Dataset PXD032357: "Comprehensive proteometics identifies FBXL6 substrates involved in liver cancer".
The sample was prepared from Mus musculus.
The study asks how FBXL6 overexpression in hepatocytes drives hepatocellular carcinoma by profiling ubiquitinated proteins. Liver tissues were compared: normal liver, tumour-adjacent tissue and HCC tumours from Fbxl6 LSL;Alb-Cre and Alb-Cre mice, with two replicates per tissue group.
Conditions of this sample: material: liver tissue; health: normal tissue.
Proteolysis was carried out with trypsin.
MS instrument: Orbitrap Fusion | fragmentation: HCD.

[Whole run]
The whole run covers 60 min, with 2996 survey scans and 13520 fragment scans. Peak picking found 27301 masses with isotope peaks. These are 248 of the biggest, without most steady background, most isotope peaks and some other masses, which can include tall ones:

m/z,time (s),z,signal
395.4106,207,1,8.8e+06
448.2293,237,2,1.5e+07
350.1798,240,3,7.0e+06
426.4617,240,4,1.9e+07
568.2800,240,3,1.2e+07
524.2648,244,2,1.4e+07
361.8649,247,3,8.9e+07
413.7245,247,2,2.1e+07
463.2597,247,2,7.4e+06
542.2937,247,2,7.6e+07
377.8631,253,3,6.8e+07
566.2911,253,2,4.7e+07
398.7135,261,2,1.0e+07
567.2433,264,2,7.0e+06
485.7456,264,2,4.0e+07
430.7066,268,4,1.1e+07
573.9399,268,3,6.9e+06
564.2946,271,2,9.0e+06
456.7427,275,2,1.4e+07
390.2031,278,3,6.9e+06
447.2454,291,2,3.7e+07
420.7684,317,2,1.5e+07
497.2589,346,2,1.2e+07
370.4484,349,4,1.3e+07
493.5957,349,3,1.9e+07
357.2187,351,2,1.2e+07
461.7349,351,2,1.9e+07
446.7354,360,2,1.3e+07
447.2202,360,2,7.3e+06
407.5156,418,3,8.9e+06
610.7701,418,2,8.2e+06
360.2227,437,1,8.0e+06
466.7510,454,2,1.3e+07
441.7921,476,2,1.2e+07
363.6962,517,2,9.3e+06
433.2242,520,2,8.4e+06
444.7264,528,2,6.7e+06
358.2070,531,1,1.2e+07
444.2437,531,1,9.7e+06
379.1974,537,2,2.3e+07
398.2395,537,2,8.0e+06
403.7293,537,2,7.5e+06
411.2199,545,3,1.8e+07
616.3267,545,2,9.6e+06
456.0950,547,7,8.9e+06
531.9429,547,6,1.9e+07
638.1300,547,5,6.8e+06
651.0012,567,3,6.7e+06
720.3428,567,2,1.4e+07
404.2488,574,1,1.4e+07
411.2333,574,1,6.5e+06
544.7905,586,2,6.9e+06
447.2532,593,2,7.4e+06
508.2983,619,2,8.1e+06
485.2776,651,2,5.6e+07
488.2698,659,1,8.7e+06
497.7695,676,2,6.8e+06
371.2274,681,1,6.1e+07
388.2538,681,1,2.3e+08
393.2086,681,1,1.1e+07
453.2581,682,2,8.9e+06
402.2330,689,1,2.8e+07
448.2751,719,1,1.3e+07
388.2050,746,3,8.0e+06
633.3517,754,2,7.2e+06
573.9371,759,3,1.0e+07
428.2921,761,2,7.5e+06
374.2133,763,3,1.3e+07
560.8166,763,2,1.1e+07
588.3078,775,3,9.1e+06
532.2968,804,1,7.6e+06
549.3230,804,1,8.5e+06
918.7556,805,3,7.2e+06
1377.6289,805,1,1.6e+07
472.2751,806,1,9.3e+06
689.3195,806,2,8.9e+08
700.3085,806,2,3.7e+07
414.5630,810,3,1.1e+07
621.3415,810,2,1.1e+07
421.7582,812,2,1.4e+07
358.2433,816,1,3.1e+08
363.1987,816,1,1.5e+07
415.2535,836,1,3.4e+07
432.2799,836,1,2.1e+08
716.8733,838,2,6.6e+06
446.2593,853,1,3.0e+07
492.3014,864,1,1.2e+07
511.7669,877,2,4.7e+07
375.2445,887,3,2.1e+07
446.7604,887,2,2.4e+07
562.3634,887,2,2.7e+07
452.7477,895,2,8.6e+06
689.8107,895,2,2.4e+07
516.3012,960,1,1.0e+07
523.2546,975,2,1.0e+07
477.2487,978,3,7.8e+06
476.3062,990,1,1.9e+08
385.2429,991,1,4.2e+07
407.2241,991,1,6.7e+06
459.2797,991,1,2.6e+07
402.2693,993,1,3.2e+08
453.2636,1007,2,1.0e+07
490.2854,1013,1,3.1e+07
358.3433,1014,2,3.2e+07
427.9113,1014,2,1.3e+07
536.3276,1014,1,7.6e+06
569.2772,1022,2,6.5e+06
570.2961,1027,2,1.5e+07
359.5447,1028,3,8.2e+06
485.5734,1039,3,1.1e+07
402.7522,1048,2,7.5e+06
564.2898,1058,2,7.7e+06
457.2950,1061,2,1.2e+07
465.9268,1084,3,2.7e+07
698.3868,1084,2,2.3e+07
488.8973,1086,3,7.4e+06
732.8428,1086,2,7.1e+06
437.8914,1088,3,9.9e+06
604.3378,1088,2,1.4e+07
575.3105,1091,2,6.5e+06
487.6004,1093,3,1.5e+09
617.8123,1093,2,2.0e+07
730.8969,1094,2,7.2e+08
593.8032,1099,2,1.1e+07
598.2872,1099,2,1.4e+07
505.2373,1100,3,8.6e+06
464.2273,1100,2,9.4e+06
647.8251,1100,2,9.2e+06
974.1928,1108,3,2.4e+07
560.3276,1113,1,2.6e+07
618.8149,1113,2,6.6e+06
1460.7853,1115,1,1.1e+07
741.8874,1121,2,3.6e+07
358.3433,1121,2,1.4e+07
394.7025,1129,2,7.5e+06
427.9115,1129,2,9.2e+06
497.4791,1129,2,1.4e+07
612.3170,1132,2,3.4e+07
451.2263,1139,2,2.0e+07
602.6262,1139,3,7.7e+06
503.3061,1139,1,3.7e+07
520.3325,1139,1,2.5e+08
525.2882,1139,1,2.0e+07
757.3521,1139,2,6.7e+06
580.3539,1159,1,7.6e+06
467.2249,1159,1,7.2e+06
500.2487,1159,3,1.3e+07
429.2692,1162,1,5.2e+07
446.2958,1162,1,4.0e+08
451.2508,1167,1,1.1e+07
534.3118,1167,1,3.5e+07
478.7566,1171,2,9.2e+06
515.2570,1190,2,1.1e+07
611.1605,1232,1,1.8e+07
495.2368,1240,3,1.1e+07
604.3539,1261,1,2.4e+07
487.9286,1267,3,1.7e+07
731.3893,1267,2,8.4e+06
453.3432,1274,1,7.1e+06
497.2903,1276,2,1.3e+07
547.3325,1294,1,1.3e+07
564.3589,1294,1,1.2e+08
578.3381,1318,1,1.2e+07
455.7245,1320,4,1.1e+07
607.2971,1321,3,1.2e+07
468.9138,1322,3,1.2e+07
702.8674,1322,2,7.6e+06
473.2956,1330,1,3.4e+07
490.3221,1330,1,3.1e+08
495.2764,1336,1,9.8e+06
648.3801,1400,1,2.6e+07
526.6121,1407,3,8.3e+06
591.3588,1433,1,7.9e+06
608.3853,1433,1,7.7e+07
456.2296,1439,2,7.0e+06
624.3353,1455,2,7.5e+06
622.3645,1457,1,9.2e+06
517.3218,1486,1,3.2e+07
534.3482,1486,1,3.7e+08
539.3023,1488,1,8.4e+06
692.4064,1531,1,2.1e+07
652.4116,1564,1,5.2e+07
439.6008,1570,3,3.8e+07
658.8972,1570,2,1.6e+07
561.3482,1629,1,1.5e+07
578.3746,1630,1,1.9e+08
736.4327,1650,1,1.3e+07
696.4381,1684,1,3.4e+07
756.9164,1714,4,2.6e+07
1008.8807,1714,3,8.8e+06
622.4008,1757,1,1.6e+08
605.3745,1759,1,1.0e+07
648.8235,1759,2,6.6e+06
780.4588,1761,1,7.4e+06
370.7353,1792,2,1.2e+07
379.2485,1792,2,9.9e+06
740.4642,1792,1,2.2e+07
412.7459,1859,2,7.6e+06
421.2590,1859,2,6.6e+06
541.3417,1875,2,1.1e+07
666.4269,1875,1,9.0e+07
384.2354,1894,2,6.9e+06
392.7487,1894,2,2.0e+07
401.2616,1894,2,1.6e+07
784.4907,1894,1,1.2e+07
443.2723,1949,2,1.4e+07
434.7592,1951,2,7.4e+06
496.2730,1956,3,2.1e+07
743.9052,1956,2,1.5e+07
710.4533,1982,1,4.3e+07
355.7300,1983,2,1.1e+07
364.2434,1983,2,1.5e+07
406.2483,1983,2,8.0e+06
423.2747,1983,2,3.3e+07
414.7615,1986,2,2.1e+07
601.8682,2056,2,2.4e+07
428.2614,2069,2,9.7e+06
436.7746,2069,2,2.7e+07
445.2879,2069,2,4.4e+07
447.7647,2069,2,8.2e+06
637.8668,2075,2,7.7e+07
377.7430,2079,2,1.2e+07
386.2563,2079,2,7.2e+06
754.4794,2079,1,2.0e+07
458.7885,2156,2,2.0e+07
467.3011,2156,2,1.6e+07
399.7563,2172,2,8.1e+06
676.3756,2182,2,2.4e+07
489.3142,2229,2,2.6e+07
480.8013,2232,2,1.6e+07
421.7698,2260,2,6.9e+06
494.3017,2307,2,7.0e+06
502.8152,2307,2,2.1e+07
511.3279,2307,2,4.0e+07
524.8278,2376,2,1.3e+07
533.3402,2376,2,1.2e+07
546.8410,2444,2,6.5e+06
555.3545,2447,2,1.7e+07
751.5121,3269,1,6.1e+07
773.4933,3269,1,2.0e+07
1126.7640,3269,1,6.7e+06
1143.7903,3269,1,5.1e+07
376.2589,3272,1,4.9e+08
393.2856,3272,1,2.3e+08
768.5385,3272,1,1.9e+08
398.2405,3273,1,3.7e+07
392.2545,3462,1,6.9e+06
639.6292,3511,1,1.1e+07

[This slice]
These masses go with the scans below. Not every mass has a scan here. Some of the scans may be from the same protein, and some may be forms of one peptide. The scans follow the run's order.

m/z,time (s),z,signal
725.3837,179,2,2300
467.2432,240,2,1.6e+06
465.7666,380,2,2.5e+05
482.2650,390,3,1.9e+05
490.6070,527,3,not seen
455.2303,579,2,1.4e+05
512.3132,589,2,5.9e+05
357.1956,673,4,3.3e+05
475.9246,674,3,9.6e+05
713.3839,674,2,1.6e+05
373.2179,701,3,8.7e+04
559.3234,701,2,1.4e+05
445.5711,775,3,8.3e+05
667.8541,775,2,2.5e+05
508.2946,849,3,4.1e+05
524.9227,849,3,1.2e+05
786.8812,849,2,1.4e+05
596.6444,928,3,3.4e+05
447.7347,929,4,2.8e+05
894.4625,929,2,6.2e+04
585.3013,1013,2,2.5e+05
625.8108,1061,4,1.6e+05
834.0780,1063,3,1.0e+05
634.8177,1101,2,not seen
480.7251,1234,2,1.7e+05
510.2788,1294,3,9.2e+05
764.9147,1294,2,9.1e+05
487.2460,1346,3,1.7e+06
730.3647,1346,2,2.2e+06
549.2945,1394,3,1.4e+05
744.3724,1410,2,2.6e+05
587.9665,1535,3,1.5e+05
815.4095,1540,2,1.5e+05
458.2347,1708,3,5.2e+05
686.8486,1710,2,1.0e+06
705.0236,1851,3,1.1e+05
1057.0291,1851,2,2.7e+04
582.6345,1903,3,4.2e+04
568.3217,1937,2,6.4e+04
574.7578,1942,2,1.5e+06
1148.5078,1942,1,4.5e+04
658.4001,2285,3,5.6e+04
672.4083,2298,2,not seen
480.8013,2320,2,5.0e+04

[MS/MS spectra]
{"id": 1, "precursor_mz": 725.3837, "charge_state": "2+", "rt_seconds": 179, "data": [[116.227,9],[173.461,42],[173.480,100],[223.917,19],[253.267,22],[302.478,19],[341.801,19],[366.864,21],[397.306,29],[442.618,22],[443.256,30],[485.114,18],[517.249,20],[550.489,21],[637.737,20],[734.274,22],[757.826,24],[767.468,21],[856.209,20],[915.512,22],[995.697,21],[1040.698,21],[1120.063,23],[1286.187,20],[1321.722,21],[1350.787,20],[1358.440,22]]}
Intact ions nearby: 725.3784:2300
Sequence: no peptide assigned

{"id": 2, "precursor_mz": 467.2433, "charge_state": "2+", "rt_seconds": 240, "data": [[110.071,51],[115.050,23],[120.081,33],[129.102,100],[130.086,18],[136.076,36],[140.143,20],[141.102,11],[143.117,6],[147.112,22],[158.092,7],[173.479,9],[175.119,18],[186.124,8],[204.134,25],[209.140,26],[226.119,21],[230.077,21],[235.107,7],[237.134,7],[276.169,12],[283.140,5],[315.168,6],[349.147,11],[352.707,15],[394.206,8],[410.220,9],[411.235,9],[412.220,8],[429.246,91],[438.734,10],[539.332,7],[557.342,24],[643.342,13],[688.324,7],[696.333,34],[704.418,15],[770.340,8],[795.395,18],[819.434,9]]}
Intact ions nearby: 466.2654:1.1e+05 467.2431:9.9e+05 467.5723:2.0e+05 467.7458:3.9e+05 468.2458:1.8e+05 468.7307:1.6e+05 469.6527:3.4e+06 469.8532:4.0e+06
Sequence: GGDFKPQGK
Reliability: confident
Source protein: Nucleolin (Ncl, P09405)
Assignments:
| m/z | ion |
|---|---|
| 115.050 | b2 |
| 120.081 | imm. F |
| 129.102 | y1-H2O |
| 130.086 | y1-NH3 |
| 147.112 | y1 |
| 186.124 | y2-H2O |
| 204.134 | y2 |
| 226.119 | internal PQ |
| 230.077 | b3 |
| 276.169 | internal FK |
| 283.140 | internal PQG |
| 315.168 | y3-NH3 |
| 352.707 | y6^2 |
| 410.220 | y7^2 |
| 411.235 | y4-H2O |
| 412.220 | y4-NH3 |
| 429.246 | y4 |
| 438.734 | y8^2 |
| 557.342 | y5 |
| 704.418 | y6 |
| 770.340 | b8-NH3 |
| 819.434 | y7 |

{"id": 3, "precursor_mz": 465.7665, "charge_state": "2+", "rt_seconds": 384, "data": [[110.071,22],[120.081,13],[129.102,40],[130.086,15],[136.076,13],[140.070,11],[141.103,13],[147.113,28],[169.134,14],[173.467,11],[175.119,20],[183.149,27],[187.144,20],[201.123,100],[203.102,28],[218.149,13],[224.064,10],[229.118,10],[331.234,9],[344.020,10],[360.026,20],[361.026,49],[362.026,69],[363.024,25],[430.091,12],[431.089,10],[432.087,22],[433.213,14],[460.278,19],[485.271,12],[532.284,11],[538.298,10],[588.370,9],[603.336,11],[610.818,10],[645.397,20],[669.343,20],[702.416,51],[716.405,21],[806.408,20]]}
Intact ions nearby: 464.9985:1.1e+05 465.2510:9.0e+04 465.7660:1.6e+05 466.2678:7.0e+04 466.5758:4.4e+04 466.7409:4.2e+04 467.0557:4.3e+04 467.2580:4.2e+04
Sequence: DIK(gg)EIAK
Reliability: confident
Source protein: Adenosine kinase (Adk, P55264)
Assignments:
| m/z | ion |
|---|---|
| 129.102 | y1-H2O |
| 130.086 | y1-NH3 |
| 147.113 | y1 |
| 201.123 | a2 |
| 218.149 | y2 |
| 229.118 | b2 |
| 331.234 | y3 |
| 460.278 | y4 |
| 485.271 | internal IK(gg)E |
| 702.416 | y5 |

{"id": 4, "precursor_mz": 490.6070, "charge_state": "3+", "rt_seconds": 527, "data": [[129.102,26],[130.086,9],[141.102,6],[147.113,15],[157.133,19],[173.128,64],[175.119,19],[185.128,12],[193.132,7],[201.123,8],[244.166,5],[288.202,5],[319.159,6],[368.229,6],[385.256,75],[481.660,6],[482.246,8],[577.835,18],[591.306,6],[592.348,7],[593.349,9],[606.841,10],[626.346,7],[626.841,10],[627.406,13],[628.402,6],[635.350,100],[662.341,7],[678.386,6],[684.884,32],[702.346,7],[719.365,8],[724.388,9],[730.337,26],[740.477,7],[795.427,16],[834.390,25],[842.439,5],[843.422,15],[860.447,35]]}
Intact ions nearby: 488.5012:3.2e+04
Sequence: TVDREELK(gg)PIR
Reliability: confident
Source protein: Carnitine O-palmitoyltransferase 1, liver isoform (Cpt1a, P97742)
Assignments:
| m/z | ion |
|---|---|
| 173.128 | a2 |
| 175.119 | y1 |
| 193.132 | y3^2 |
| 201.123 | b2 |
| 288.202 | y2 |
| 368.229 | y3-NH3 |
| 385.256 | y3 |
| 577.835 | y8^2 |
| 626.346 | y9-H2O^2 |
| 626.841 | y9-NH3^2 |
| 635.350 | y9^2 |
| 684.884 | y10^2 |
| 702.346 | a6 |
| 730.337 | b6 |
| 740.477 | y5 |
| 843.422 | b7 |

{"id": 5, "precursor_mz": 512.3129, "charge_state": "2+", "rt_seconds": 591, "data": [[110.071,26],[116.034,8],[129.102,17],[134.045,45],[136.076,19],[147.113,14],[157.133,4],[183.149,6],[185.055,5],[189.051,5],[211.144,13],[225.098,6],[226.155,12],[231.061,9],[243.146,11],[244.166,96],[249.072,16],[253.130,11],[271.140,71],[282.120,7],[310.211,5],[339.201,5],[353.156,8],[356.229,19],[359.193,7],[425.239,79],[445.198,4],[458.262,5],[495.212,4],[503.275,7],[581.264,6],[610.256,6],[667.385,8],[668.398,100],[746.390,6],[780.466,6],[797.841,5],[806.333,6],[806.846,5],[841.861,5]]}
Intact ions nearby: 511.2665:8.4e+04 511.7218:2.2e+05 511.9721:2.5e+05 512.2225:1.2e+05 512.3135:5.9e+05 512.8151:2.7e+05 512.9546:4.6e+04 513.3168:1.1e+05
Sequence: LK(gg)PLVDPK
Reliability: confident
Source protein: Cytochrome P450 2C40 (Cyp2c40, P56657)
Assignments:
| m/z | ion |
|---|---|
| 129.102 | y1-H2O |
| 147.113 | y1 |
| 226.155 | y2-H2O |
| 244.166 | y2 |
| 310.211 | internal PLV |
| 339.201 | b2-NH3 |
| 356.229 | b2 |
| 359.193 | y3 |
| 425.239 | internal PLVD |
| 458.262 | y4 |
| 668.398 | y6 |
| 780.466 | b6 |

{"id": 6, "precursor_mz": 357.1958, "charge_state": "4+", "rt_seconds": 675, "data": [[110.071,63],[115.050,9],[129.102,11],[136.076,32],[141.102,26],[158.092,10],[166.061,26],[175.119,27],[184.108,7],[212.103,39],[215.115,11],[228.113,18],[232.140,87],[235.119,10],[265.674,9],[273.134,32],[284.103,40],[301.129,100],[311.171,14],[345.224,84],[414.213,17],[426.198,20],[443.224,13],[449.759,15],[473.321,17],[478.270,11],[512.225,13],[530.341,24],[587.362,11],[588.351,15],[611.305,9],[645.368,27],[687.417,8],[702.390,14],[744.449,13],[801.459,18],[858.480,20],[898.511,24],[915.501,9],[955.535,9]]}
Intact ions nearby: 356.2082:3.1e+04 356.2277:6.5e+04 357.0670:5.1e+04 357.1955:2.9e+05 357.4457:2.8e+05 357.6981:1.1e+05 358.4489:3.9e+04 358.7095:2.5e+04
Sequence: IYHPNVDK(gg)LGR
Reliability: confident
Source protein: Ubiquitin-conjugating enzyme E2 N (Ube2n, P61089)
Assignments:
| m/z | ion |
|---|---|
| 110.071 | imm. H |
| 136.076 | imm. Y |
| 158.092 | y1-NH3 |
| 175.119 | y1 |
| 215.115 | y2-NH3 |
| 232.140 | y2 |
| 311.171 | internal PNV |
| 345.224 | y3 |
| 414.213 | b3 |
| 426.198 | internal PNVD |
| 512.225 | internal YHPN |
| 587.362 | y4 |
| 702.390 | y5 |
| 801.459 | y6 |
| 915.501 | y7 |

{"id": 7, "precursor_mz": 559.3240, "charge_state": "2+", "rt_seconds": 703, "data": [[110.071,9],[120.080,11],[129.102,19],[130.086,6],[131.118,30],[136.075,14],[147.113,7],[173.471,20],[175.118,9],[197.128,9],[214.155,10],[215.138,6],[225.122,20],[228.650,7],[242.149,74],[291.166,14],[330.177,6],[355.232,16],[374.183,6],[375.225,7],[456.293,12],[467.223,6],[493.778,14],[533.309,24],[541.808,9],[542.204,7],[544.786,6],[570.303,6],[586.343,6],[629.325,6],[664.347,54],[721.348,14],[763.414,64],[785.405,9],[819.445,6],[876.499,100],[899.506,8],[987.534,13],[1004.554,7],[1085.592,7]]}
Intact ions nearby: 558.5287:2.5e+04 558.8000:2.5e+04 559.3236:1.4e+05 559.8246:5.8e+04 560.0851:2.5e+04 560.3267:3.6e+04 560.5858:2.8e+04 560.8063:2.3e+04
Sequence: LQLVMK(gg)SGK
Reliability: confident
Source protein: Large ribosomal subunit protein eL30 (Rpl30, P62889)
Assignments:
| m/z | ion |
|---|---|
| 129.102 | y1-H2O |
| 130.086 | y1-NH3 |
| 147.113 | y1 |
| 214.155 | a2 |
| 225.122 | b2-NH3 |
| 242.149 | b2 |
| 291.166 | y3 |
| 330.177 | internal K(gg)S |
| 355.232 | b3 |
| 374.183 | internal MK(gg) |
| 493.778 | y8-H2O^2 |
| 533.309 | y4 |
| 586.343 | internal LVMK(gg) |
| 664.347 | y5 |
| 763.414 | y6 |
| 876.499 | y7 |
| 987.534 | y8-NH3 |
| 1004.554 | y8 |

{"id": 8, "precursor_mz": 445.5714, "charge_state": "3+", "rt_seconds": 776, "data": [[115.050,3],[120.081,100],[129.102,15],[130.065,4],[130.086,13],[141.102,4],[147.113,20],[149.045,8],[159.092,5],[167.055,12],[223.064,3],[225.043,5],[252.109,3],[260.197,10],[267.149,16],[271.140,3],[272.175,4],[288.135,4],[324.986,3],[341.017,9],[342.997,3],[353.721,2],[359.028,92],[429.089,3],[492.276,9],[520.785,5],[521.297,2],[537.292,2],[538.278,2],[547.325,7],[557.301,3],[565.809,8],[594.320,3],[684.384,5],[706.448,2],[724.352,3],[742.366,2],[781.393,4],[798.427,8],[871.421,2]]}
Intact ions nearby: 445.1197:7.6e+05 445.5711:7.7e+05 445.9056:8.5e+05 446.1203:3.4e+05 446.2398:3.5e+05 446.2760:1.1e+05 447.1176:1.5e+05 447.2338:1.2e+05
Sequence: FFK(gg)NHTWIK
Reliability: confident
Source protein: a variant or close relative of Cytochrome P450 2C40 (Cyp2c40, P56657)
Assignments:
| m/z | ion |
|---|---|
| 120.081 | imm. F |
| 129.102 | y1-H2O |
| 130.086 | y1-NH3 |
| 147.113 | y1 |
| 159.092 | imm. W |
| 252.109 | internal NH |
| 260.197 | y2 |
| 267.149 | a2 |
| 288.135 | internal TW |
| 520.785 | y7^2 |
| 538.278 | internal HTWI |
| 547.325 | y4 |
| 594.320 | y8^2 |
| 684.384 | y5 |
| 781.393 | y6-NH3 |
| 798.427 | y6 |
| 871.421 | b6-H2O |

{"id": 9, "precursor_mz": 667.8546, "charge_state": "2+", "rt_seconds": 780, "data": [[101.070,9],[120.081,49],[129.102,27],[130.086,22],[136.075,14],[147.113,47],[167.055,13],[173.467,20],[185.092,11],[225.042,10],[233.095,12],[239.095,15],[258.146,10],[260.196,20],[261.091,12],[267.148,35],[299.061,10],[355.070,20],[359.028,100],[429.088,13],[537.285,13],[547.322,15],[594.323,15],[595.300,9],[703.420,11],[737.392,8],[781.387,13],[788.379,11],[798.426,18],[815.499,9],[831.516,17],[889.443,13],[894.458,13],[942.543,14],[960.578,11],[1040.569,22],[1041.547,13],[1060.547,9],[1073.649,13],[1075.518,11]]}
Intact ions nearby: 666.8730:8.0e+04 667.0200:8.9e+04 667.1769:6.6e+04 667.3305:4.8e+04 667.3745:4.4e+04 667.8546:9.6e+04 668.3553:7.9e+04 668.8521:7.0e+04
Same neutral mass as scan 8, in a different charge state and at about the same time. Recurring here: scan 8's y1, y2, y4, y6 and y8^2.
Sequence: FFK(gg)NHTWIK
Reliability: confident
Source protein: a variant or close relative of Cytochrome P450 2C40 (Cyp2c40, P56657)
Assignments:
| m/z | ion |
|---|---|
| 120.081 | imm. F |
| 129.102 | y1-H2O |
| 130.086 | y1-NH3 |
| 147.113 | y1 |
| 260.196 | y2 |
| 267.148 | a2 |
| 537.285 | b3 |
| 547.322 | y4 |
| 594.323 | y8^2 |
| 595.300 | internal K(gg)NHT |
| 781.387 | y6-NH3 |
| 788.379 | b5 |
| 798.426 | y6 |
| 889.443 | b6 |
| 1040.569 | y7 |
| 1075.518 | b7 |

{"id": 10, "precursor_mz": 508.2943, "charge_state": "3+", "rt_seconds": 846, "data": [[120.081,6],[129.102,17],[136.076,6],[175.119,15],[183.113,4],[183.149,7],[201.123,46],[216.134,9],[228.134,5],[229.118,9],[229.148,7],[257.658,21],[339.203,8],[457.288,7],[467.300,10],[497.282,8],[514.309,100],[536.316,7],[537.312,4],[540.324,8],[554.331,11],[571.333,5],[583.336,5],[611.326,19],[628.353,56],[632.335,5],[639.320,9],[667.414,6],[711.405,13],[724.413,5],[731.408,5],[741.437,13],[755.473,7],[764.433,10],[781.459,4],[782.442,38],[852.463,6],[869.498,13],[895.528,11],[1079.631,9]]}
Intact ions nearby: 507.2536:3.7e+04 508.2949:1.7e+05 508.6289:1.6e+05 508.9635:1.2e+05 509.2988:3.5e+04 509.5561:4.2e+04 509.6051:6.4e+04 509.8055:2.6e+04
Sequence: DLSKPIGALNPK(gg)R
Reliability: confident
Source protein: Neurobeachin (Nbea, Q9EPN1) (or a close relative)
Assignments:
| m/z | ion |
|---|---|
| 175.119 | y1 |
| 201.123 | a2 |
| 216.134 | internal SK |
| 228.134 | internal LN |
| 229.118 | b2 |
| 257.658 | y3^2 |
| 339.203 | internal PIGA |
| 497.282 | y3-NH3 |
| 514.309 | y3 |
| 540.324 | y9^2 |
| 611.326 | y4-NH3 |
| 628.353 | y4 |
| 711.405 | b7 |
| 724.413 | y5-NH3 |
| 741.437 | y5 |
| 764.433 | b8-H2O |
| 782.442 | b8 |
| 852.463 | y7-NH3 |
| 869.498 | y7 |
| 895.528 | b9 |
| 1079.631 | y9 |

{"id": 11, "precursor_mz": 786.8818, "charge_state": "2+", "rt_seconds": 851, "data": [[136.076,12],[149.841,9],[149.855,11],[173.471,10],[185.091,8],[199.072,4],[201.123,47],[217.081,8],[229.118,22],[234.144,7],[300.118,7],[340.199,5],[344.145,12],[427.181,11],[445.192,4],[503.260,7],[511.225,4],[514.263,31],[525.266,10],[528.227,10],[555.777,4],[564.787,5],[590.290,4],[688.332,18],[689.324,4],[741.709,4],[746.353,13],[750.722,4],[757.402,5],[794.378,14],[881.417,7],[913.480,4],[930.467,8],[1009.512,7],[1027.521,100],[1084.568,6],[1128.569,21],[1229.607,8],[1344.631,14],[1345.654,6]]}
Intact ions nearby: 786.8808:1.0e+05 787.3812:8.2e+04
Sequence: DIDTTPK(gg)YSGFSK
Reliability: confident
Source protein: a variant or close relative of Cytochrome P450 2C40 (Cyp2c40, P56657)
Assignments:
| m/z | ion |
|---|---|
| 136.076 | imm. Y |
| 199.072 | internal DT-H2O |
| 201.123 | a2 |
| 217.081 | internal DT |
| 229.118 | b2 |
| 234.144 | y2 |
| 340.199 | internal PK(gg) |
| 344.145 | b3 |
| 427.181 | b4-H2O |
| 445.192 | b4 |
| 503.260 | internal PK(gg)Y |
| 514.263 | y8^2 |
| 525.266 | y5 |
| 528.227 | b5-H2O |
| 555.777 | y9-H2O^2 |
| 564.787 | y9^2 |
| 590.290 | internal PK(gg)YS |
| 688.332 | y6 |
| 794.378 | internal PK(gg)YSGF |
| 930.467 | y7 |
| 1009.512 | y8-H2O |
| 1027.521 | y8 |
| 1128.569 | y9 |
| 1229.607 | y10 |
| 1344.631 | y11 |

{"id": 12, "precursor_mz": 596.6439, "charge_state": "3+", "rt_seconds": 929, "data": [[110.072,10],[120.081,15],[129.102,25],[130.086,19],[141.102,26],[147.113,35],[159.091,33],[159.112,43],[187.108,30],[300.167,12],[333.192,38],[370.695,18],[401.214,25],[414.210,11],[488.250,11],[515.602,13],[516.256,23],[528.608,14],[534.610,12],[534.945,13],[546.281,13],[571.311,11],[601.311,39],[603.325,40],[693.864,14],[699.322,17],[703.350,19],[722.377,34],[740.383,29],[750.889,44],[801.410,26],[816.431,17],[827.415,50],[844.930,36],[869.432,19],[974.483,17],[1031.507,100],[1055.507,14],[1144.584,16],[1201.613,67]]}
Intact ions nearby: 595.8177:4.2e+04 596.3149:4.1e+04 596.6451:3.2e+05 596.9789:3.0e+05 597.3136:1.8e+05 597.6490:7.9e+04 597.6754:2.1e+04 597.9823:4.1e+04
Sequence: VSTGK(gg)GIGFSHGNVWK
Reliability: confident
Source protein: Cytochrome P450 2C40 (Cyp2c40, P56657)
Assignments:
| m/z | ion |
|---|---|
| 110.072 | imm. H |
| 120.081 | imm. F |
| 129.102 | y1-H2O |
| 130.086 | y1-NH3 |
| 147.113 | y1 |
| 159.091 | imm. W |
| 159.112 | a2 |
| 187.108 | b2 |
| 300.167 | internal GK(gg) |
| 333.192 | y2 |
| 370.695 | y6^2 |
| 401.214 | internal TGK(gg) |
| 414.210 | y7^2 |
| 488.250 | internal STGK(gg) |
| 516.256 | y9^2 |
| 534.610 | y14^3 |
| 534.945 | y14^3 iso1 |
| 601.311 | y11^2 |
| 603.325 | y5 |
| 722.377 | y12^2 |
| 740.383 | y6 |
| 750.889 | y13^2 |
| 801.410 | y14^2 |
| 827.415 | y7 |
| 844.930 | y15^2 |
| 974.483 | y8 |
| 1031.507 | y9 |
| 1144.584 | y10 |
| 1201.613 | y11 |

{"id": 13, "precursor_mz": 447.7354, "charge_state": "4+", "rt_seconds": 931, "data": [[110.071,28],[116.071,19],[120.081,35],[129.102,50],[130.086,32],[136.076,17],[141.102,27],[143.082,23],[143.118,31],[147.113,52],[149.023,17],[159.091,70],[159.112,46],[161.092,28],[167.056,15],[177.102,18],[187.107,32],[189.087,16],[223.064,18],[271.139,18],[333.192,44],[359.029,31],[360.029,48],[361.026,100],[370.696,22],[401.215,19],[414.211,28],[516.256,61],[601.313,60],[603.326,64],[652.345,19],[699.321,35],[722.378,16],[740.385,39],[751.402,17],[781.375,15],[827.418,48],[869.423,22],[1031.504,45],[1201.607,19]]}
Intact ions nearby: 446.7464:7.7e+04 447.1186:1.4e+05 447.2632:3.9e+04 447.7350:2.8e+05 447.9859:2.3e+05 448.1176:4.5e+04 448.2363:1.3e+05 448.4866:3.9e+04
Same neutral mass as scan 12, in a different charge state and at about the same time. Recurring here: scan 12's y6^2, y7, y7^2, y9, y9^2, y11, y11^2 and y12^2.
Sequence: VSTGK(gg)GIGFSHGNVWK
Reliability: confident
Source protein: Cytochrome P450 2C40 (Cyp2c40, P56657)
Assignments:
| m/z | ion |
|---|---|
| 110.071 | imm. H |
| 120.081 | imm. F |
| 129.102 | y1-H2O |
| 130.086 | y1-NH3 |
| 147.113 | y1 |
| 159.091 | imm. W |
| 159.112 | a2 |
| 161.092 | internal ST-CO |
| 187.107 | b2 |
| 189.087 | internal ST |
| 271.139 | internal GNV |
| 333.192 | y2 |
| 370.696 | y6^2 |
| 401.215 | internal TGK(gg) |
| 414.211 | y7^2 |
| 516.256 | y9^2 |
| 601.313 | y11^2 |
| 603.326 | y5 |
| 722.378 | y12^2 |
| 740.385 | y6 |
| 827.418 | y7 |
| 1031.504 | y9 |
| 1201.607 | y11 |

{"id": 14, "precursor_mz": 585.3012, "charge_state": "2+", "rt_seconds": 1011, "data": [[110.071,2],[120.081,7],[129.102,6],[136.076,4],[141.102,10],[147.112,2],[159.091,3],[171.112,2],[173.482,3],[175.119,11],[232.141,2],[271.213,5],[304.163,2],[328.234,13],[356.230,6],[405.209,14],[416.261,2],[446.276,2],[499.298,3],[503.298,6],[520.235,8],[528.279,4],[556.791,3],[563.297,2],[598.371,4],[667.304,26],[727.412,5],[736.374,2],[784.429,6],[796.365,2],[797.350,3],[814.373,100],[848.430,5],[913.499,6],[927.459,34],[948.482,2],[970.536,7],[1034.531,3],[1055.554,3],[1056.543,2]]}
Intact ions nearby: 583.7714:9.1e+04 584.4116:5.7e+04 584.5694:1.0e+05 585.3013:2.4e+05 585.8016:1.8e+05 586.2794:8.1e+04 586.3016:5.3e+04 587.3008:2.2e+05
Sequence: K(gg)LFEFDTR
Reliability: leaning
Source protein: WD repeat domain phosphoinositide-interacting protein 4 (Wdr45, Q91VM3), if the peptide is right
Assignments:
| m/z | ion |
|---|---|
| 120.081 | imm. F |
| 175.119 | y1 |
| 328.234 | a2 |
| 356.230 | b2 |
| 503.298 | b3 |
| 667.304 | y5 |
| 796.365 | y6-H2O |
| 797.350 | y6-NH3 |
| 814.373 | y6 |
| 927.459 | y7 |

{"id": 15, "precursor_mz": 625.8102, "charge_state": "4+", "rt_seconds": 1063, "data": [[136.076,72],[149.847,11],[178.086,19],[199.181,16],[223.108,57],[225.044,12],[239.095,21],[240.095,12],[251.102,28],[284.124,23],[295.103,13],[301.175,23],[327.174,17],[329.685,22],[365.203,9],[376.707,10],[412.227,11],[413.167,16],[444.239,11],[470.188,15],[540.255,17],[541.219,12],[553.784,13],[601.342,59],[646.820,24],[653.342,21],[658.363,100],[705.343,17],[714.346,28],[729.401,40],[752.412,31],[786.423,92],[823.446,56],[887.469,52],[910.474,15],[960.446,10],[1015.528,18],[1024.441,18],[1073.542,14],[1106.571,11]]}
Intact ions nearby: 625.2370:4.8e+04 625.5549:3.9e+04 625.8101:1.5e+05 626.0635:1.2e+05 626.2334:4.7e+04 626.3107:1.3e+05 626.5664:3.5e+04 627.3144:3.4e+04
Sequence: YSPAYAHLVAPGEEGATGAGPSK(gg)R
Reliability: fairly confident
Source protein: Peroxisomal targeting signal 1 receptor (Pex5, O09012)
Assignments:
| m/z | ion |
|---|---|
| 136.076 | imm. Y |
| 223.108 | a2 |
| 251.102 | b2 |
| 284.124 | internal PGE |
| 301.175 | y4^2 |
| 329.685 | y5^2 |
| 365.203 | y6^2 |
| 413.167 | internal PGEE |
| 444.239 | y8^2 |
| 470.188 | internal PGEEG |
| 540.255 | internal PAYAH |
| 601.342 | y4 |
| 653.342 | internal PAYAHL |
| 658.363 | y5 |
| 705.343 | y14-H2O^2 |
| 714.346 | y14^2 |
| 729.401 | y6 |
| 786.423 | y7 |
| 887.469 | y8 |
| 1015.528 | y10 |
| 1073.542 | b10 |

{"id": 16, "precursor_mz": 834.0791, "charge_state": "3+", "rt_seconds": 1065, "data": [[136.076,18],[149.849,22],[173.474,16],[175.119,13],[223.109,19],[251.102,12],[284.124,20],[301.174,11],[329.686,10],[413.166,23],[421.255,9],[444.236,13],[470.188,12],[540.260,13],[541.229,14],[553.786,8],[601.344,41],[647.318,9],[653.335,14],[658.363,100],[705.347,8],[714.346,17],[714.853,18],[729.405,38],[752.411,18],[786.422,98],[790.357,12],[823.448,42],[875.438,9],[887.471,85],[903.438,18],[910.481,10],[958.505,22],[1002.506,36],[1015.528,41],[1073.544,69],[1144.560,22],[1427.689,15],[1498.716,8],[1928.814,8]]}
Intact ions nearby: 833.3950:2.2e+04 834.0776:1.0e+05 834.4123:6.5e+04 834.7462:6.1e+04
Same neutral mass as scan 15, in a different charge state and at about the same time. The peaks in common include that scan's y5, y5^2, y6, y7, y8, y8^2, y10 and y14^2.
Sequence: YSPAYAHLVAPGEEGATGAGPSK(gg)R
Reliability: confident
Source protein: Peroxisomal targeting signal 1 receptor (Pex5, O09012)
Assignments:
| m/z | ion |
|---|---|
| 136.076 | imm. Y |
| 175.119 | y1 |
| 223.109 | a2 |
| 251.102 | b2 |
| 284.124 | internal PGE |
| 301.174 | y4^2 |
| 329.686 | y5^2 |
| 413.166 | internal PGEE |
| 421.255 | internal AHLV |
| 444.236 | y8^2 |
| 470.188 | internal PGEEG |
| 540.260 | internal PAYAH |
| 541.229 | internal PGEEGA |
| 601.344 | y4 |
| 658.363 | y5 |
| 705.347 | y14-H2O^2 |
| 714.346 | y14^2 |
| 714.853 | y14^2 iso1 |
| 729.405 | y6 |
| 786.422 | y7 |
| 790.357 | b7 |
| 875.438 | a8 |
| 887.471 | y8 |
| 903.438 | b8 |
| 958.505 | y9 |
| 1002.506 | b9 |
| 1015.528 | y10 |
| 1073.544 | b10 |
| 1144.560 | y11 |
| 1427.689 | y14 |
| 1498.716 | y15 |

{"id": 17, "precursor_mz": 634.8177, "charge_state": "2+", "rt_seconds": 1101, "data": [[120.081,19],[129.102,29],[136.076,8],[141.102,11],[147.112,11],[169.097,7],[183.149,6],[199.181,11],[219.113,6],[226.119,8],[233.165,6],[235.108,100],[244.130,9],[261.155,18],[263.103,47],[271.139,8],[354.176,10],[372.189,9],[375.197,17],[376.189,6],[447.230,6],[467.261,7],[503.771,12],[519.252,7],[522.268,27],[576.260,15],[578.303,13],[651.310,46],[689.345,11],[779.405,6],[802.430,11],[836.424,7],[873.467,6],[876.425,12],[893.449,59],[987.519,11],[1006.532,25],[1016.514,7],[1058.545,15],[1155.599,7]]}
Sequence: DFLK(gg)EFNNK
Reliability: confident
Source protein: Tyrosine-protein kinase JAK1 (Jak1, P52332)
Assignments:
| m/z | ion |
|---|---|
| 120.081 | imm. F |
| 129.102 | y1-H2O |
| 147.112 | y1 |
| 235.108 | a2 |
| 244.130 | y2-NH3 |
| 261.155 | y2 |
| 263.103 | b2 |
| 354.176 | internal K(gg)E-H2O |
| 372.189 | internal K(gg)E |
| 375.197 | y3 |
| 376.189 | b3 |
| 447.230 | y6^2 |
| 503.771 | y7^2 |
| 522.268 | y4 |
| 651.310 | y5 |
| 876.425 | b6-H2O |
| 893.449 | y6 |
| 1006.532 | y7 |

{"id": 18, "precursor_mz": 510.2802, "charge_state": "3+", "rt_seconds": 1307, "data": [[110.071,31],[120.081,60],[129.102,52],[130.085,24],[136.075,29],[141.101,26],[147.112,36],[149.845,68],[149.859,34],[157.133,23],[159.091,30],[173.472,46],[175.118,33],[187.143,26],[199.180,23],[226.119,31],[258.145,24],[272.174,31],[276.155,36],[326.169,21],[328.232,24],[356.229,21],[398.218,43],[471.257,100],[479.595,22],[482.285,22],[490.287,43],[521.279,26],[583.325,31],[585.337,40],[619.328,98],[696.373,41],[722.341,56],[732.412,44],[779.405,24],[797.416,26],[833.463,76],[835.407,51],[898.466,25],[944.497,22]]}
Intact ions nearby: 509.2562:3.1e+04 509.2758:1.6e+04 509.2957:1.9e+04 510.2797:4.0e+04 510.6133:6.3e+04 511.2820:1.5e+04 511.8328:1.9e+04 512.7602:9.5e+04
Sequence: K(gg)IDPQTLETLEK
Reliability: confident
Source protein: Beta,beta-carotene 15,15'-dioxygenase (Bco1, Q9JJS6)
Assignments:
| m/z | ion |
|---|---|
| 129.102 | y1-H2O |
| 130.085 | y1-NH3 |
| 147.112 | y1 |
| 226.119 | internal PQ |
| 258.145 | y2-H2O |
| 276.155 | y2 |
| 326.169 | internal IDP |
| 328.232 | a2 |
| 356.229 | b2 |
| 471.257 | b3 |
| 490.287 | y4 |
| 521.279 | y9-NH3^2 |
| 619.328 | y5 |
| 696.373 | b5 |
| 732.412 | y6 |
| 779.405 | b6-H2O |
| 797.416 | b6 |
| 833.463 | y7 |
| 944.497 | y8-NH3 |

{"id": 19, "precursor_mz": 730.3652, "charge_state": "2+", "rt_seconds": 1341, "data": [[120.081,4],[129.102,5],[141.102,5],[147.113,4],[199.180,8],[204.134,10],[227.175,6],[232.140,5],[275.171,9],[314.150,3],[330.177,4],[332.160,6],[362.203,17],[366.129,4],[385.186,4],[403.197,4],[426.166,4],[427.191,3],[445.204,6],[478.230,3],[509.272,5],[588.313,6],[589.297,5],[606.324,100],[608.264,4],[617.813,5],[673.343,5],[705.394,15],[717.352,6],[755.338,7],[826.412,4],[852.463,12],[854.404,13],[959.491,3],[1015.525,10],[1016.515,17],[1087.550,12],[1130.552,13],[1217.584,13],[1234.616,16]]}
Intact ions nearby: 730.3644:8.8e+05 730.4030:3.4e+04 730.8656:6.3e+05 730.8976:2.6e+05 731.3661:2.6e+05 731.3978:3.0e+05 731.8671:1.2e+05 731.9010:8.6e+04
Sequence: K(gg)SDYFVPFSAGK
Reliability: confident
Source protein: Cytochrome P450 2C40 (Cyp2c40, P56657)
Assignments:
| m/z | ion |
|---|---|
| 120.081 | imm. F |
| 129.102 | y1-H2O |
| 147.113 | y1 |
| 204.134 | y2 |
| 275.171 | y3 |
| 314.150 | internal PFS-H2O |
| 330.177 | b2 |
| 332.160 | internal PFS |
| 362.203 | y4 |
| 366.129 | internal SDY |
| 403.197 | internal PFSA |
| 426.166 | internal DYF |
| 427.191 | b3-H2O |
| 445.204 | b3 |
| 509.272 | y5 |
| 588.313 | y6-H2O |
| 589.297 | y6-NH3 |
| 606.324 | y6 |
| 608.264 | b4 |
| 705.394 | y7 |
| 755.338 | b5 |
| 826.412 | a6 |
| 852.463 | y8 |
| 854.404 | b6 |
| 1015.525 | y9 |
| 1130.552 | y10 |
| 1217.584 | y11 |

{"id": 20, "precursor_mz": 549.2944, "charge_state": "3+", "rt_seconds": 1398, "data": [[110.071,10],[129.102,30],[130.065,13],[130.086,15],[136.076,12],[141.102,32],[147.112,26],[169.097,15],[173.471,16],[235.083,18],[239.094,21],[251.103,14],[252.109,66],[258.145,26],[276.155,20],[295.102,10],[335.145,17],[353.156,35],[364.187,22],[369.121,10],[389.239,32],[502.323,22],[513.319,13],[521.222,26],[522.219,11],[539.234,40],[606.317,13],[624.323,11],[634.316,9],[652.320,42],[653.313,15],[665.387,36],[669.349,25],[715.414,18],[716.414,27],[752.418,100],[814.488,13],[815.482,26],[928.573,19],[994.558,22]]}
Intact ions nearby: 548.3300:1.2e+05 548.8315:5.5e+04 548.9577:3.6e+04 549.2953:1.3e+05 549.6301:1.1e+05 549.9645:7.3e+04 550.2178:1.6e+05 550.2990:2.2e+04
Sequence: NHTWIK(gg)SYLLEK
Reliability: confident
Source protein: a variant or close relative of Cytochrome P450 2C40 (Cyp2c40, P56657)
Assignments:
| m/z | ion |
|---|---|
| 110.071 | imm. H |
| 129.102 | y1-H2O |
| 130.086 | y1-NH3 |
| 136.076 | imm. Y |
| 147.112 | y1 |
| 235.083 | b2-NH3 |
| 251.103 | internal SY |
| 252.109 | b2 |
| 258.145 | y2-H2O |
| 276.155 | y2 |
| 335.145 | b3-H2O |
| 353.156 | b3 |
| 364.187 | internal SYL |
| 389.239 | y3 |
| 502.323 | y4 |
| 521.222 | b4-H2O |
| 539.234 | b4 |
| 624.323 | a5 |
| 652.320 | b5 |
| 665.387 | y5 |
| 752.418 | y6 |
| 994.558 | y7 |

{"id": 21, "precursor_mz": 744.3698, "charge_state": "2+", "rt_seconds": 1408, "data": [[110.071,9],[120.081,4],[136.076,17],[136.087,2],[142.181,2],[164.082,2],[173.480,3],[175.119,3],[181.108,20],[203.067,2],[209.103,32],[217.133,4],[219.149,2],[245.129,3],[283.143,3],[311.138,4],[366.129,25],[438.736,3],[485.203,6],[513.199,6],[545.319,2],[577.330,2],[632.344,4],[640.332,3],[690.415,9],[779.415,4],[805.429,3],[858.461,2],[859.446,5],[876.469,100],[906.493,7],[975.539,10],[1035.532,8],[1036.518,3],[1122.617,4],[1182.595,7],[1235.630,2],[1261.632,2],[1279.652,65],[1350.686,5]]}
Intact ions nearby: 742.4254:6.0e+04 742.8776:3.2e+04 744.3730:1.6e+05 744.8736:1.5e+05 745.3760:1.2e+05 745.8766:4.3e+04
Sequence: SDYFVPFSAGK(gg)R
Reliability: confident
Source protein: Cytochrome P450 2C40 (Cyp2c40, P56657)
Assignments:
| m/z | ion |
|---|---|
| 120.081 | imm. F |
| 136.076 | imm. Y |
| 175.119 | y1 |
| 203.067 | b2 |
| 217.133 | internal PF-CO |
| 245.129 | internal PF |
| 283.143 | internal YF-CO |
| 311.138 | internal YF |
| 366.129 | b3 |
| 438.736 | y7^2 |
| 485.203 | a4 |
| 513.199 | b4 |
| 545.319 | y4 |
| 632.344 | y5 |
| 779.415 | y6 |
| 858.461 | y7-H2O |
| 859.446 | y7-NH3 |
| 876.469 | y7 |
| 975.539 | y8 |
| 1122.617 | y9 |

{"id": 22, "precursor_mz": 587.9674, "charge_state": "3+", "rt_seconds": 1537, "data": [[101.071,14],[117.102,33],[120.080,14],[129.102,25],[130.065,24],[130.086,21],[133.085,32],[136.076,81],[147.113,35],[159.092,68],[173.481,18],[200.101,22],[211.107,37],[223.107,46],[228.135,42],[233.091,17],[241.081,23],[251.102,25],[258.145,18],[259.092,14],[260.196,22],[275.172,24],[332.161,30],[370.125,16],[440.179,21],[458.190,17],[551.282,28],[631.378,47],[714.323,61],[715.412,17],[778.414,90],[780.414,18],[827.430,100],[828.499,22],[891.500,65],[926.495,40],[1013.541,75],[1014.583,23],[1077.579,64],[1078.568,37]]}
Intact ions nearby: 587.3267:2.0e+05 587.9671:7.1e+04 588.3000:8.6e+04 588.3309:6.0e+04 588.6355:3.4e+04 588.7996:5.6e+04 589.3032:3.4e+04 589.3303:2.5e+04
Sequence: VQEEAQWLM(ox)K(gg)ELK
Reliability: confident
Source protein: Cytochrome P450 2C40 (Cyp2c40, P56657)
Assignments:
| m/z | ion |
|---|---|
| 101.071 | imm. Q |
| 129.102 | y1-H2O |
| 130.086 | y1-NH3 |
| 147.113 | y1 |
| 159.092 | imm. W |
| 211.107 | b2-NH3 |
| 228.135 | b2 |
| 260.196 | y2 |
| 458.190 | internal QEEA |
| 631.378 | y4 |
| 778.414 | y5 |
| 891.500 | y6 |
| 1077.579 | y7 |

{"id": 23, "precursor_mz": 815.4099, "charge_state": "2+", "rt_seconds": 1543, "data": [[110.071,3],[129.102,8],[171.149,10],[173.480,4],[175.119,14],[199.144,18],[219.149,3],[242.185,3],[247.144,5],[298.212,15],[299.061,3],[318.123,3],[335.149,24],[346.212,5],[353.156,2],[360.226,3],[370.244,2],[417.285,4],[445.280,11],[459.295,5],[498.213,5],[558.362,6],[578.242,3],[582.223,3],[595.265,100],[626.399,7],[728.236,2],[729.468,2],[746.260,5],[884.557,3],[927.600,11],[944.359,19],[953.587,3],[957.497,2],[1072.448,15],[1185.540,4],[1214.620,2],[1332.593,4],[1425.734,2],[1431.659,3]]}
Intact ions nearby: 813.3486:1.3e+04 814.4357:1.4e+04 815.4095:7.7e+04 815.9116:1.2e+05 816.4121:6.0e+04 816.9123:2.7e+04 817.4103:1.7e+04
Sequence: VVVFIKPTC(triox)PYC(cam)R
Reliability: fairly confident
Source protein: Glutaredoxin-1 (Glrx, Q9QUH0)
Assignments:
| m/z | ion |
|---|---|
| 171.149 | a2 |
| 175.119 | y1 |
| 199.144 | b2 |
| 219.149 | internal VF-CO |
| 242.185 | internal IK |
| 247.144 | internal VF |
| 298.212 | b3 |
| 318.123 | y2-NH3 |
| 335.149 | y2 |
| 346.212 | internal VVF |
| 360.226 | internal VFI |
| 417.285 | a4 |
| 445.280 | b4 |
| 459.295 | internal VVFI |
| 498.213 | y3 |
| 558.362 | b5 |
| 578.242 | y4-NH3 |
| 595.265 | y4 |
| 746.260 | y5 |
| 884.557 | b8 |
| 944.359 | y7 |
| 1072.448 | y8 |
| 1185.540 | y9 |
| 1332.593 | y10 |
| 1431.659 | y11 |

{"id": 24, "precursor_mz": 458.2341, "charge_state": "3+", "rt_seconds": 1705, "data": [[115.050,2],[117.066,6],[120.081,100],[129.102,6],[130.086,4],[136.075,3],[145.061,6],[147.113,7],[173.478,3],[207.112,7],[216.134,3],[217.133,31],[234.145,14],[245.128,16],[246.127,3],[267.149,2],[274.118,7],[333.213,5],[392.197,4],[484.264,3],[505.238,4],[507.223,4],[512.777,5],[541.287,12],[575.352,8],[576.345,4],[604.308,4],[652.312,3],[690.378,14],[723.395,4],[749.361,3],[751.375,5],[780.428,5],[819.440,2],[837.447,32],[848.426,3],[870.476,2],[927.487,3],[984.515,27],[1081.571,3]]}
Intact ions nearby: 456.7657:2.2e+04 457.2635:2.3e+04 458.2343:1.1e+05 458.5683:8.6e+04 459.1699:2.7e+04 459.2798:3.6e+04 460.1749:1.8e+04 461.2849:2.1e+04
Sequence: GSFPFFDK(gg)VSK
Reliability: confident
Source protein: a variant or close relative of Cytochrome P450 2C40 (Cyp2c40, P56657)
Assignments:
| m/z | ion |
|---|---|
| 117.066 | a2 |
| 120.081 | imm. F |
| 129.102 | y1-H2O |
| 130.086 | y1-NH3 |
| 145.061 | b2 |
| 147.113 | y1 |
| 216.134 | y2-H2O |
| 217.133 | internal FP-CO |
| 234.145 | y2 |
| 245.128 | internal FP |
| 274.118 | b3-H2O |
| 333.213 | y3 |
| 392.197 | internal FPF |
| 505.238 | internal FDK(gg) |
| 507.223 | internal PFFD |
| 541.287 | y8^2 |
| 575.352 | y4 |
| 604.308 | internal FDK(gg)V |
| 652.312 | internal FFDK(gg) |
| 690.378 | y5 |
| 749.361 | internal PFFDK(gg) |
| 819.440 | y6-H2O |
| 837.447 | y6 |
| 848.426 | internal PFFDK(gg)V |
| 984.515 | y7 |
| 1081.571 | y8 |

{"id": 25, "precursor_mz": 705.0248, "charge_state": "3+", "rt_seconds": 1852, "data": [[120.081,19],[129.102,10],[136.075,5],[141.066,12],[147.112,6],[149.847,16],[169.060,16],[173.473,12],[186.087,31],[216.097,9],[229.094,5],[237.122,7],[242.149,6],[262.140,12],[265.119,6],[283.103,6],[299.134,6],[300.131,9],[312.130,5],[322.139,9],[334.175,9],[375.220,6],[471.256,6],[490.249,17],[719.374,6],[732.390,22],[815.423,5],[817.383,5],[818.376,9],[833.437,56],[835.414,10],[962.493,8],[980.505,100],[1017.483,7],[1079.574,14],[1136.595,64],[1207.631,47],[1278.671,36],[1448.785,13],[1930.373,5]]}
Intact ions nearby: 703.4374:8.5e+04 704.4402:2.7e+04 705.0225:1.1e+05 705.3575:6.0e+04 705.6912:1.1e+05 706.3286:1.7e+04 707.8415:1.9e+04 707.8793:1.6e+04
Sequence: ANNTTYGLAAGVFTK(gg)DLDK
Reliability: confident
Source protein: Aldehyde dehydrogenase, cytosolic 1 (Aldh1a7, O35945)
Assignments:
| m/z | ion |
|---|---|
| 120.081 | imm. F |
| 129.102 | y1-H2O |
| 136.075 | imm. Y |
| 147.112 | y1 |
| 169.060 | b2-NH3 |
| 186.087 | b2 |
| 216.097 | internal NT |
| 229.094 | internal NN |
| 237.122 | internal TY-CO |
| 242.149 | internal GLA |
| 262.140 | y2 |
| 265.119 | internal TY |
| 283.103 | b3-NH3 |
| 300.131 | b3 |
| 322.139 | internal TYG |
| 334.175 | internal YGL |
| 375.220 | y3 |
| 471.256 | internal K(gg)DL |
| 490.249 | y4 |
| 732.390 | y5 |
| 815.423 | y6-H2O |
| 817.383 | b8-H2O |
| 818.376 | b8-NH3 |
| 833.437 | y6 |
| 962.493 | y7-H2O |
| 980.505 | y7 |
| 1079.574 | y8 |
| 1136.595 | y9 |
| 1207.631 | y10 |
| 1278.671 | y11 |
| 1448.785 | y13 |

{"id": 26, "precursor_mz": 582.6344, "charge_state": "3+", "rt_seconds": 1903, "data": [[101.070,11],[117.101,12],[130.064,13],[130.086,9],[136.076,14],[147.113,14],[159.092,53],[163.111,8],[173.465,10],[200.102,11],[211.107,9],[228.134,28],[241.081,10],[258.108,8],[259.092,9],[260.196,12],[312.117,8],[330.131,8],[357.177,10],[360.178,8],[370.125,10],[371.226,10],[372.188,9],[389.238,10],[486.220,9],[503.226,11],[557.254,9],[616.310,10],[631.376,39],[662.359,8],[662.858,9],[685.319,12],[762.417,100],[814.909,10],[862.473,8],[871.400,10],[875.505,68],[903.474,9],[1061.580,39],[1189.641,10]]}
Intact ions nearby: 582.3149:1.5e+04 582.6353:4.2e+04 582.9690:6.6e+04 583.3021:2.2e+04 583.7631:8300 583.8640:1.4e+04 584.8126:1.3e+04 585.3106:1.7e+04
Relative to scan 22, this peptide measures about 16.00 Da lighter. Shared peaks include scan 22's b2, y1, y2 and y4. Moved by the same mass: scan 22's y5 to 762.417, y6 to 875.505, y7 to 1061.580.
Sequence: VQEEAQWLMK(gg)ELK
Reliability: confident
Source protein: Cytochrome P450 2C40 (Cyp2c40, P56657)
Assignments:
| m/z | ion |
|---|---|
| 101.070 | imm. Q |
| 130.086 | y1-NH3 |
| 147.113 | y1 |
| 159.092 | imm. W |
| 200.102 | internal AQ |
| 211.107 | b2-NH3 |
| 228.134 | b2 |
| 241.081 | internal EE-H2O |
| 258.108 | internal QE |
| 259.092 | internal EE |
| 260.196 | y2 |
| 312.117 | internal EEA-H2O |
| 330.131 | internal EEA |
| 357.177 | b3 |
| 371.226 | y3-H2O |
| 372.188 | internal K(gg)E |
| 389.238 | y3 |
| 486.220 | b4 |
| 503.226 | internal MK(gg)E |
| 557.254 | b5 |
| 616.310 | internal LMK(gg)E |
| 631.376 | y4 |
| 685.319 | b6 |
| 762.417 | y5 |
| 814.909 | y12-H2O^2 |
| 871.400 | b7 |
| 875.505 | y6 |
| 1061.580 | y7 |
| 1189.641 | y8 |

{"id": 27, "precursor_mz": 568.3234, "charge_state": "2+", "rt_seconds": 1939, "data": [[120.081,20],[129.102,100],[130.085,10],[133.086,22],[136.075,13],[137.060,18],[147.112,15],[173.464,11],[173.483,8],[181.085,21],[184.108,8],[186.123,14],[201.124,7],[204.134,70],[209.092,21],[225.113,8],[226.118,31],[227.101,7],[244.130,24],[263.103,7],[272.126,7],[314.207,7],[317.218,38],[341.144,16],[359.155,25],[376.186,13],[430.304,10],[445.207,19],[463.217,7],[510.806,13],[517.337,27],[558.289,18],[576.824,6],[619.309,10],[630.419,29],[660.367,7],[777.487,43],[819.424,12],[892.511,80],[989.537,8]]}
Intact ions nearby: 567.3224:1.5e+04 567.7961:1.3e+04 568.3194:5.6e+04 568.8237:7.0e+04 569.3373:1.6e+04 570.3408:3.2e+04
Sequence: DKDFLSLIGK
Reliability: confident
Source protein: Cytochrome P450 2C40 (Cyp2c40, P56657)
Assignments:
| m/z | ion |
|---|---|
| 120.081 | imm. F |
| 129.102 | y1-H2O |
| 130.085 | y1-NH3 |
| 147.112 | y1 |
| 186.123 | y2-H2O |
| 201.124 | internal LS |
| 204.134 | y2 |
| 226.118 | b2-H2O |
| 227.101 | b2-NH3 |
| 244.130 | b2 |
| 263.103 | internal DF |
| 314.207 | internal LSL |
| 317.218 | y3 |
| 341.144 | b3-H2O |
| 359.155 | b3 |
| 376.186 | internal DFL |
| 430.304 | y4 |
| 463.217 | internal DFLS |
| 510.806 | y9^2 |
| 517.337 | y5 |
| 619.309 | b5 |
| 630.419 | y6 |
| 777.487 | y7 |
| 819.424 | b7 |
| 892.511 | y8 |
| 989.537 | b9 |

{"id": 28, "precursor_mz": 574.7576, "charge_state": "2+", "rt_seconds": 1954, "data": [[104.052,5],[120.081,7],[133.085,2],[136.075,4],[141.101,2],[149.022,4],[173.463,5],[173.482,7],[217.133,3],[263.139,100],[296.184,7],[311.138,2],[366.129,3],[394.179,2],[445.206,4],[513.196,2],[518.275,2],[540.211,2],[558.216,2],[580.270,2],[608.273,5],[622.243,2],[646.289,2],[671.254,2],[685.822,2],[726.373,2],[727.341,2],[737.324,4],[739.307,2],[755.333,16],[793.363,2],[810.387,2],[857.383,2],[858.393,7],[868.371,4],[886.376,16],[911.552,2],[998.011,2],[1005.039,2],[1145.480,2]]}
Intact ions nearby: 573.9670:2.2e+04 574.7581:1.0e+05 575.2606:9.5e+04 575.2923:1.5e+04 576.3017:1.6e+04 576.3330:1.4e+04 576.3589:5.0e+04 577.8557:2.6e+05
Sequence: K(gg)SDYFMPF
Reliability: confident
Source protein: Cytochrome P450 2C50 (Cyp2c50, Q91X77) (or a close relative)
Assignments:
| m/z | ion |
|---|---|
| 104.052 | imm. M |
| 120.081 | imm. F |
| 136.075 | imm. Y |
| 263.139 | y2 |
| 311.138 | internal YF |
| 366.129 | internal SDY |
| 394.179 | y3 |
| 445.206 | b3 |
| 513.196 | internal SDYF |
| 580.270 | a4 |
| 608.273 | b4 |
| 727.341 | a5 |
| 737.324 | b5-H2O |
| 755.333 | b5 |
| 868.371 | b6-H2O |
| 886.376 | b6 |

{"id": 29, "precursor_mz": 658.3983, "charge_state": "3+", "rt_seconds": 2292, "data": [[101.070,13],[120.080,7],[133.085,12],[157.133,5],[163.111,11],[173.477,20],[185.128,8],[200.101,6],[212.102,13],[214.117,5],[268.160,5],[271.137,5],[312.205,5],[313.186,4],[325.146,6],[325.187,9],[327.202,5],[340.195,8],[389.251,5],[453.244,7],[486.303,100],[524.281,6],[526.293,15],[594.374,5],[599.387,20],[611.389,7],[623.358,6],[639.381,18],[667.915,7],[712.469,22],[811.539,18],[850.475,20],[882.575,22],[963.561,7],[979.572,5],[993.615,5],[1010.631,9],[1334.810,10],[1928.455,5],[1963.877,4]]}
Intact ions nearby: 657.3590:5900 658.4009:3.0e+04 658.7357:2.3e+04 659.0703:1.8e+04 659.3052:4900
Sequence: IAQGGVLPNIQAVLLPK(gg)K
Reliability: fairly confident
Source protein: Histone H2A type 1-F (Hist1h2af, Q8CGP5) (or a close relative)
Assignments:
| m/z | ion |
|---|---|
| 101.070 | imm. Q |
| 157.133 | a2 |
| 185.128 | b2 |
| 200.101 | internal AQ |
| 212.102 | internal PN |
| 214.117 | internal GGV |
| 313.186 | b3 |
| 325.187 | internal LPN |
| 327.202 | internal GGVL |
| 340.195 | internal PK(gg) |
| 389.251 | y2 |
| 453.244 | internal PNIQ |
| 486.303 | y3 |
| 524.281 | internal PNIQA |
| 526.293 | b6 |
| 599.387 | y4 |
| 611.389 | a7 |
| 639.381 | b7 |
| 667.915 | y11^2 |
| 712.469 | y5 |
| 811.539 | y6 |
| 850.475 | b9 |
| 882.575 | y7 |
| 963.561 | b10 |
| 993.615 | y8-NH3 |
| 1010.631 | y8 |
| 1334.810 | y11 |

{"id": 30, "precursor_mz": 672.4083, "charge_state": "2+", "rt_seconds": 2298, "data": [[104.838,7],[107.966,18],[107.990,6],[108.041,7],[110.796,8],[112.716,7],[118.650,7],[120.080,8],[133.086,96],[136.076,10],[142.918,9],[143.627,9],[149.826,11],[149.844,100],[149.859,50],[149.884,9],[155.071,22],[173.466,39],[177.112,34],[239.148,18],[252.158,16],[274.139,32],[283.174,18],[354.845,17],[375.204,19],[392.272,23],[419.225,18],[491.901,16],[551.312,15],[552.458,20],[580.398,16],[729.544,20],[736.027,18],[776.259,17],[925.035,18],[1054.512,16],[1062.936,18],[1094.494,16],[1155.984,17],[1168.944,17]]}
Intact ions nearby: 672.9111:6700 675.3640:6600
Sequence: no peptide assigned

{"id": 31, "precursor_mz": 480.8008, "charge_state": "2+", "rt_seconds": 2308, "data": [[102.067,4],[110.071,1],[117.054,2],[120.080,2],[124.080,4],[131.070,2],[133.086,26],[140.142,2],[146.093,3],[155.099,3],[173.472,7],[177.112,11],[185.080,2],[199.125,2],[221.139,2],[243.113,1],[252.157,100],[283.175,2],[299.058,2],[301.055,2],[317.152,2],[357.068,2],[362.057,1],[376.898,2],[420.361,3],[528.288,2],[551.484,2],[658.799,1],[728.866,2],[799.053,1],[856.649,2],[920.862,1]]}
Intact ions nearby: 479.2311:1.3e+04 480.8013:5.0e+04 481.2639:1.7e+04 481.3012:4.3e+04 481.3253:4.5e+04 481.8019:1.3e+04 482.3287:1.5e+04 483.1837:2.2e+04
Sequence: unknown

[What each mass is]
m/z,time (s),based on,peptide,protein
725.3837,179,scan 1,unassigned,-
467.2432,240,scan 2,GGDFKPQGK,Ncl
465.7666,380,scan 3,DIK(gg)EIAK,Adk
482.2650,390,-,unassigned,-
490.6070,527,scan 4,TVDREELK(gg)PIR,Cpt1a
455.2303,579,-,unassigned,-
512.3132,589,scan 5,LK(gg)PLVDPK,Cyp2c40
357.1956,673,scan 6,IYHPNVDK(gg)LGR,Ube2n
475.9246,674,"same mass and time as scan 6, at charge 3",IYHPNVDK(gg)LGR,Ube2n
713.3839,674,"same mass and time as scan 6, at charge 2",IYHPNVDK(gg)LGR,Ube2n
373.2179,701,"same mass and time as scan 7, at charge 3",LQLVMK(gg)SGK,Rpl30
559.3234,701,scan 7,LQLVMK(gg)SGK,Rpl30
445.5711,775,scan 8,FFK(gg)NHTWIK,a variant or close relative of Cyp2c40
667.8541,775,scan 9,FFK(gg)NHTWIK,a variant or close relative of Cyp2c40
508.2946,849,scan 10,DLSKPIGALNPK(gg)R,Nbea (or a close relative)
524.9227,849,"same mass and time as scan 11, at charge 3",DIDTTPK(gg)YSGFSK,a variant or close relative of Cyp2c40
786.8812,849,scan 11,DIDTTPK(gg)YSGFSK,a variant or close relative of Cyp2c40
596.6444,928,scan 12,VSTGK(gg)GIGFSHGNVWK,Cyp2c40
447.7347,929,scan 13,VSTGK(gg)GIGFSHGNVWK,Cyp2c40
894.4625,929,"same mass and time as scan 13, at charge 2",VSTGK(gg)GIGFSHGNVWK,Cyp2c40
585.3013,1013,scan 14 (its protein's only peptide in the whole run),K(gg)LFEFDTR (uncertain),"Wdr45, if the peptide is right (rests on one peptide)"
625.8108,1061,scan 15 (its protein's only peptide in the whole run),YSPAYAHLVAPGEEGATGAGPSK(gg)R,Pex5 (rests on one peptide)
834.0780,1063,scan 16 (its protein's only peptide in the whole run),YSPAYAHLVAPGEEGATGAGPSK(gg)R,Pex5 (rests on one peptide)
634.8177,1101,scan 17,DFLK(gg)EFNNK,Jak1
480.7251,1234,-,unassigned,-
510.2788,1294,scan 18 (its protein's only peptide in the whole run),K(gg)IDPQTLETLEK,Bco1 (rests on one peptide)
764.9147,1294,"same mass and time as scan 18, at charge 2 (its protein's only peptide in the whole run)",K(gg)IDPQTLETLEK,Bco1 (rests on one peptide)
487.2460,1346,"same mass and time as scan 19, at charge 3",K(gg)SDYFVPFSAGK,Cyp2c40
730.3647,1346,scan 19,K(gg)SDYFVPFSAGK,Cyp2c40
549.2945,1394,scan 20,NHTWIK(gg)SYLLEK,a variant or close relative of Cyp2c40
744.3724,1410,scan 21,SDYFVPFSAGK(gg)R,Cyp2c40
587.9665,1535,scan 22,VQEEAQWLM(ox)K(gg)ELK,Cyp2c40
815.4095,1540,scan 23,VVVFIKPTC(triox)PYC(cam)R,Glrx
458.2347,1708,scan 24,GSFPFFDK(gg)VSK,a variant or close relative of Cyp2c40
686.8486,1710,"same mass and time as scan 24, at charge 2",GSFPFFDK(gg)VSK,a variant or close relative of Cyp2c40
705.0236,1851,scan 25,ANNTTYGLAAGVFTK(gg)DLDK,Aldh1a7
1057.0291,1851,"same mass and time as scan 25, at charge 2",ANNTTYGLAAGVFTK(gg)DLDK,Aldh1a7
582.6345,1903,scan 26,VQEEAQWLMK(gg)ELK,Cyp2c40
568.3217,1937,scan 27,DKDFLSLIGK,Cyp2c40
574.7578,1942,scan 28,K(gg)SDYFMPF,Cyp2c50 (or a close relative)
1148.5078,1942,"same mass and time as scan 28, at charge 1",K(gg)SDYFMPF,Cyp2c50 (or a close relative)
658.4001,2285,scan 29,IAQGGVLPNIQAVLLPK(gg)K,Hist1h2af (or a close relative)
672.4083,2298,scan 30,unassigned,-
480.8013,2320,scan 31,unassigned,-

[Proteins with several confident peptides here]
- Scans 5, 8, 9, 11, 12, 13, 19, 20, 21, 22, 24, 26 and 27: 10 peptides of Cytochrome P450 2C40 (Cyp2c40, P56657) or of its close relatives.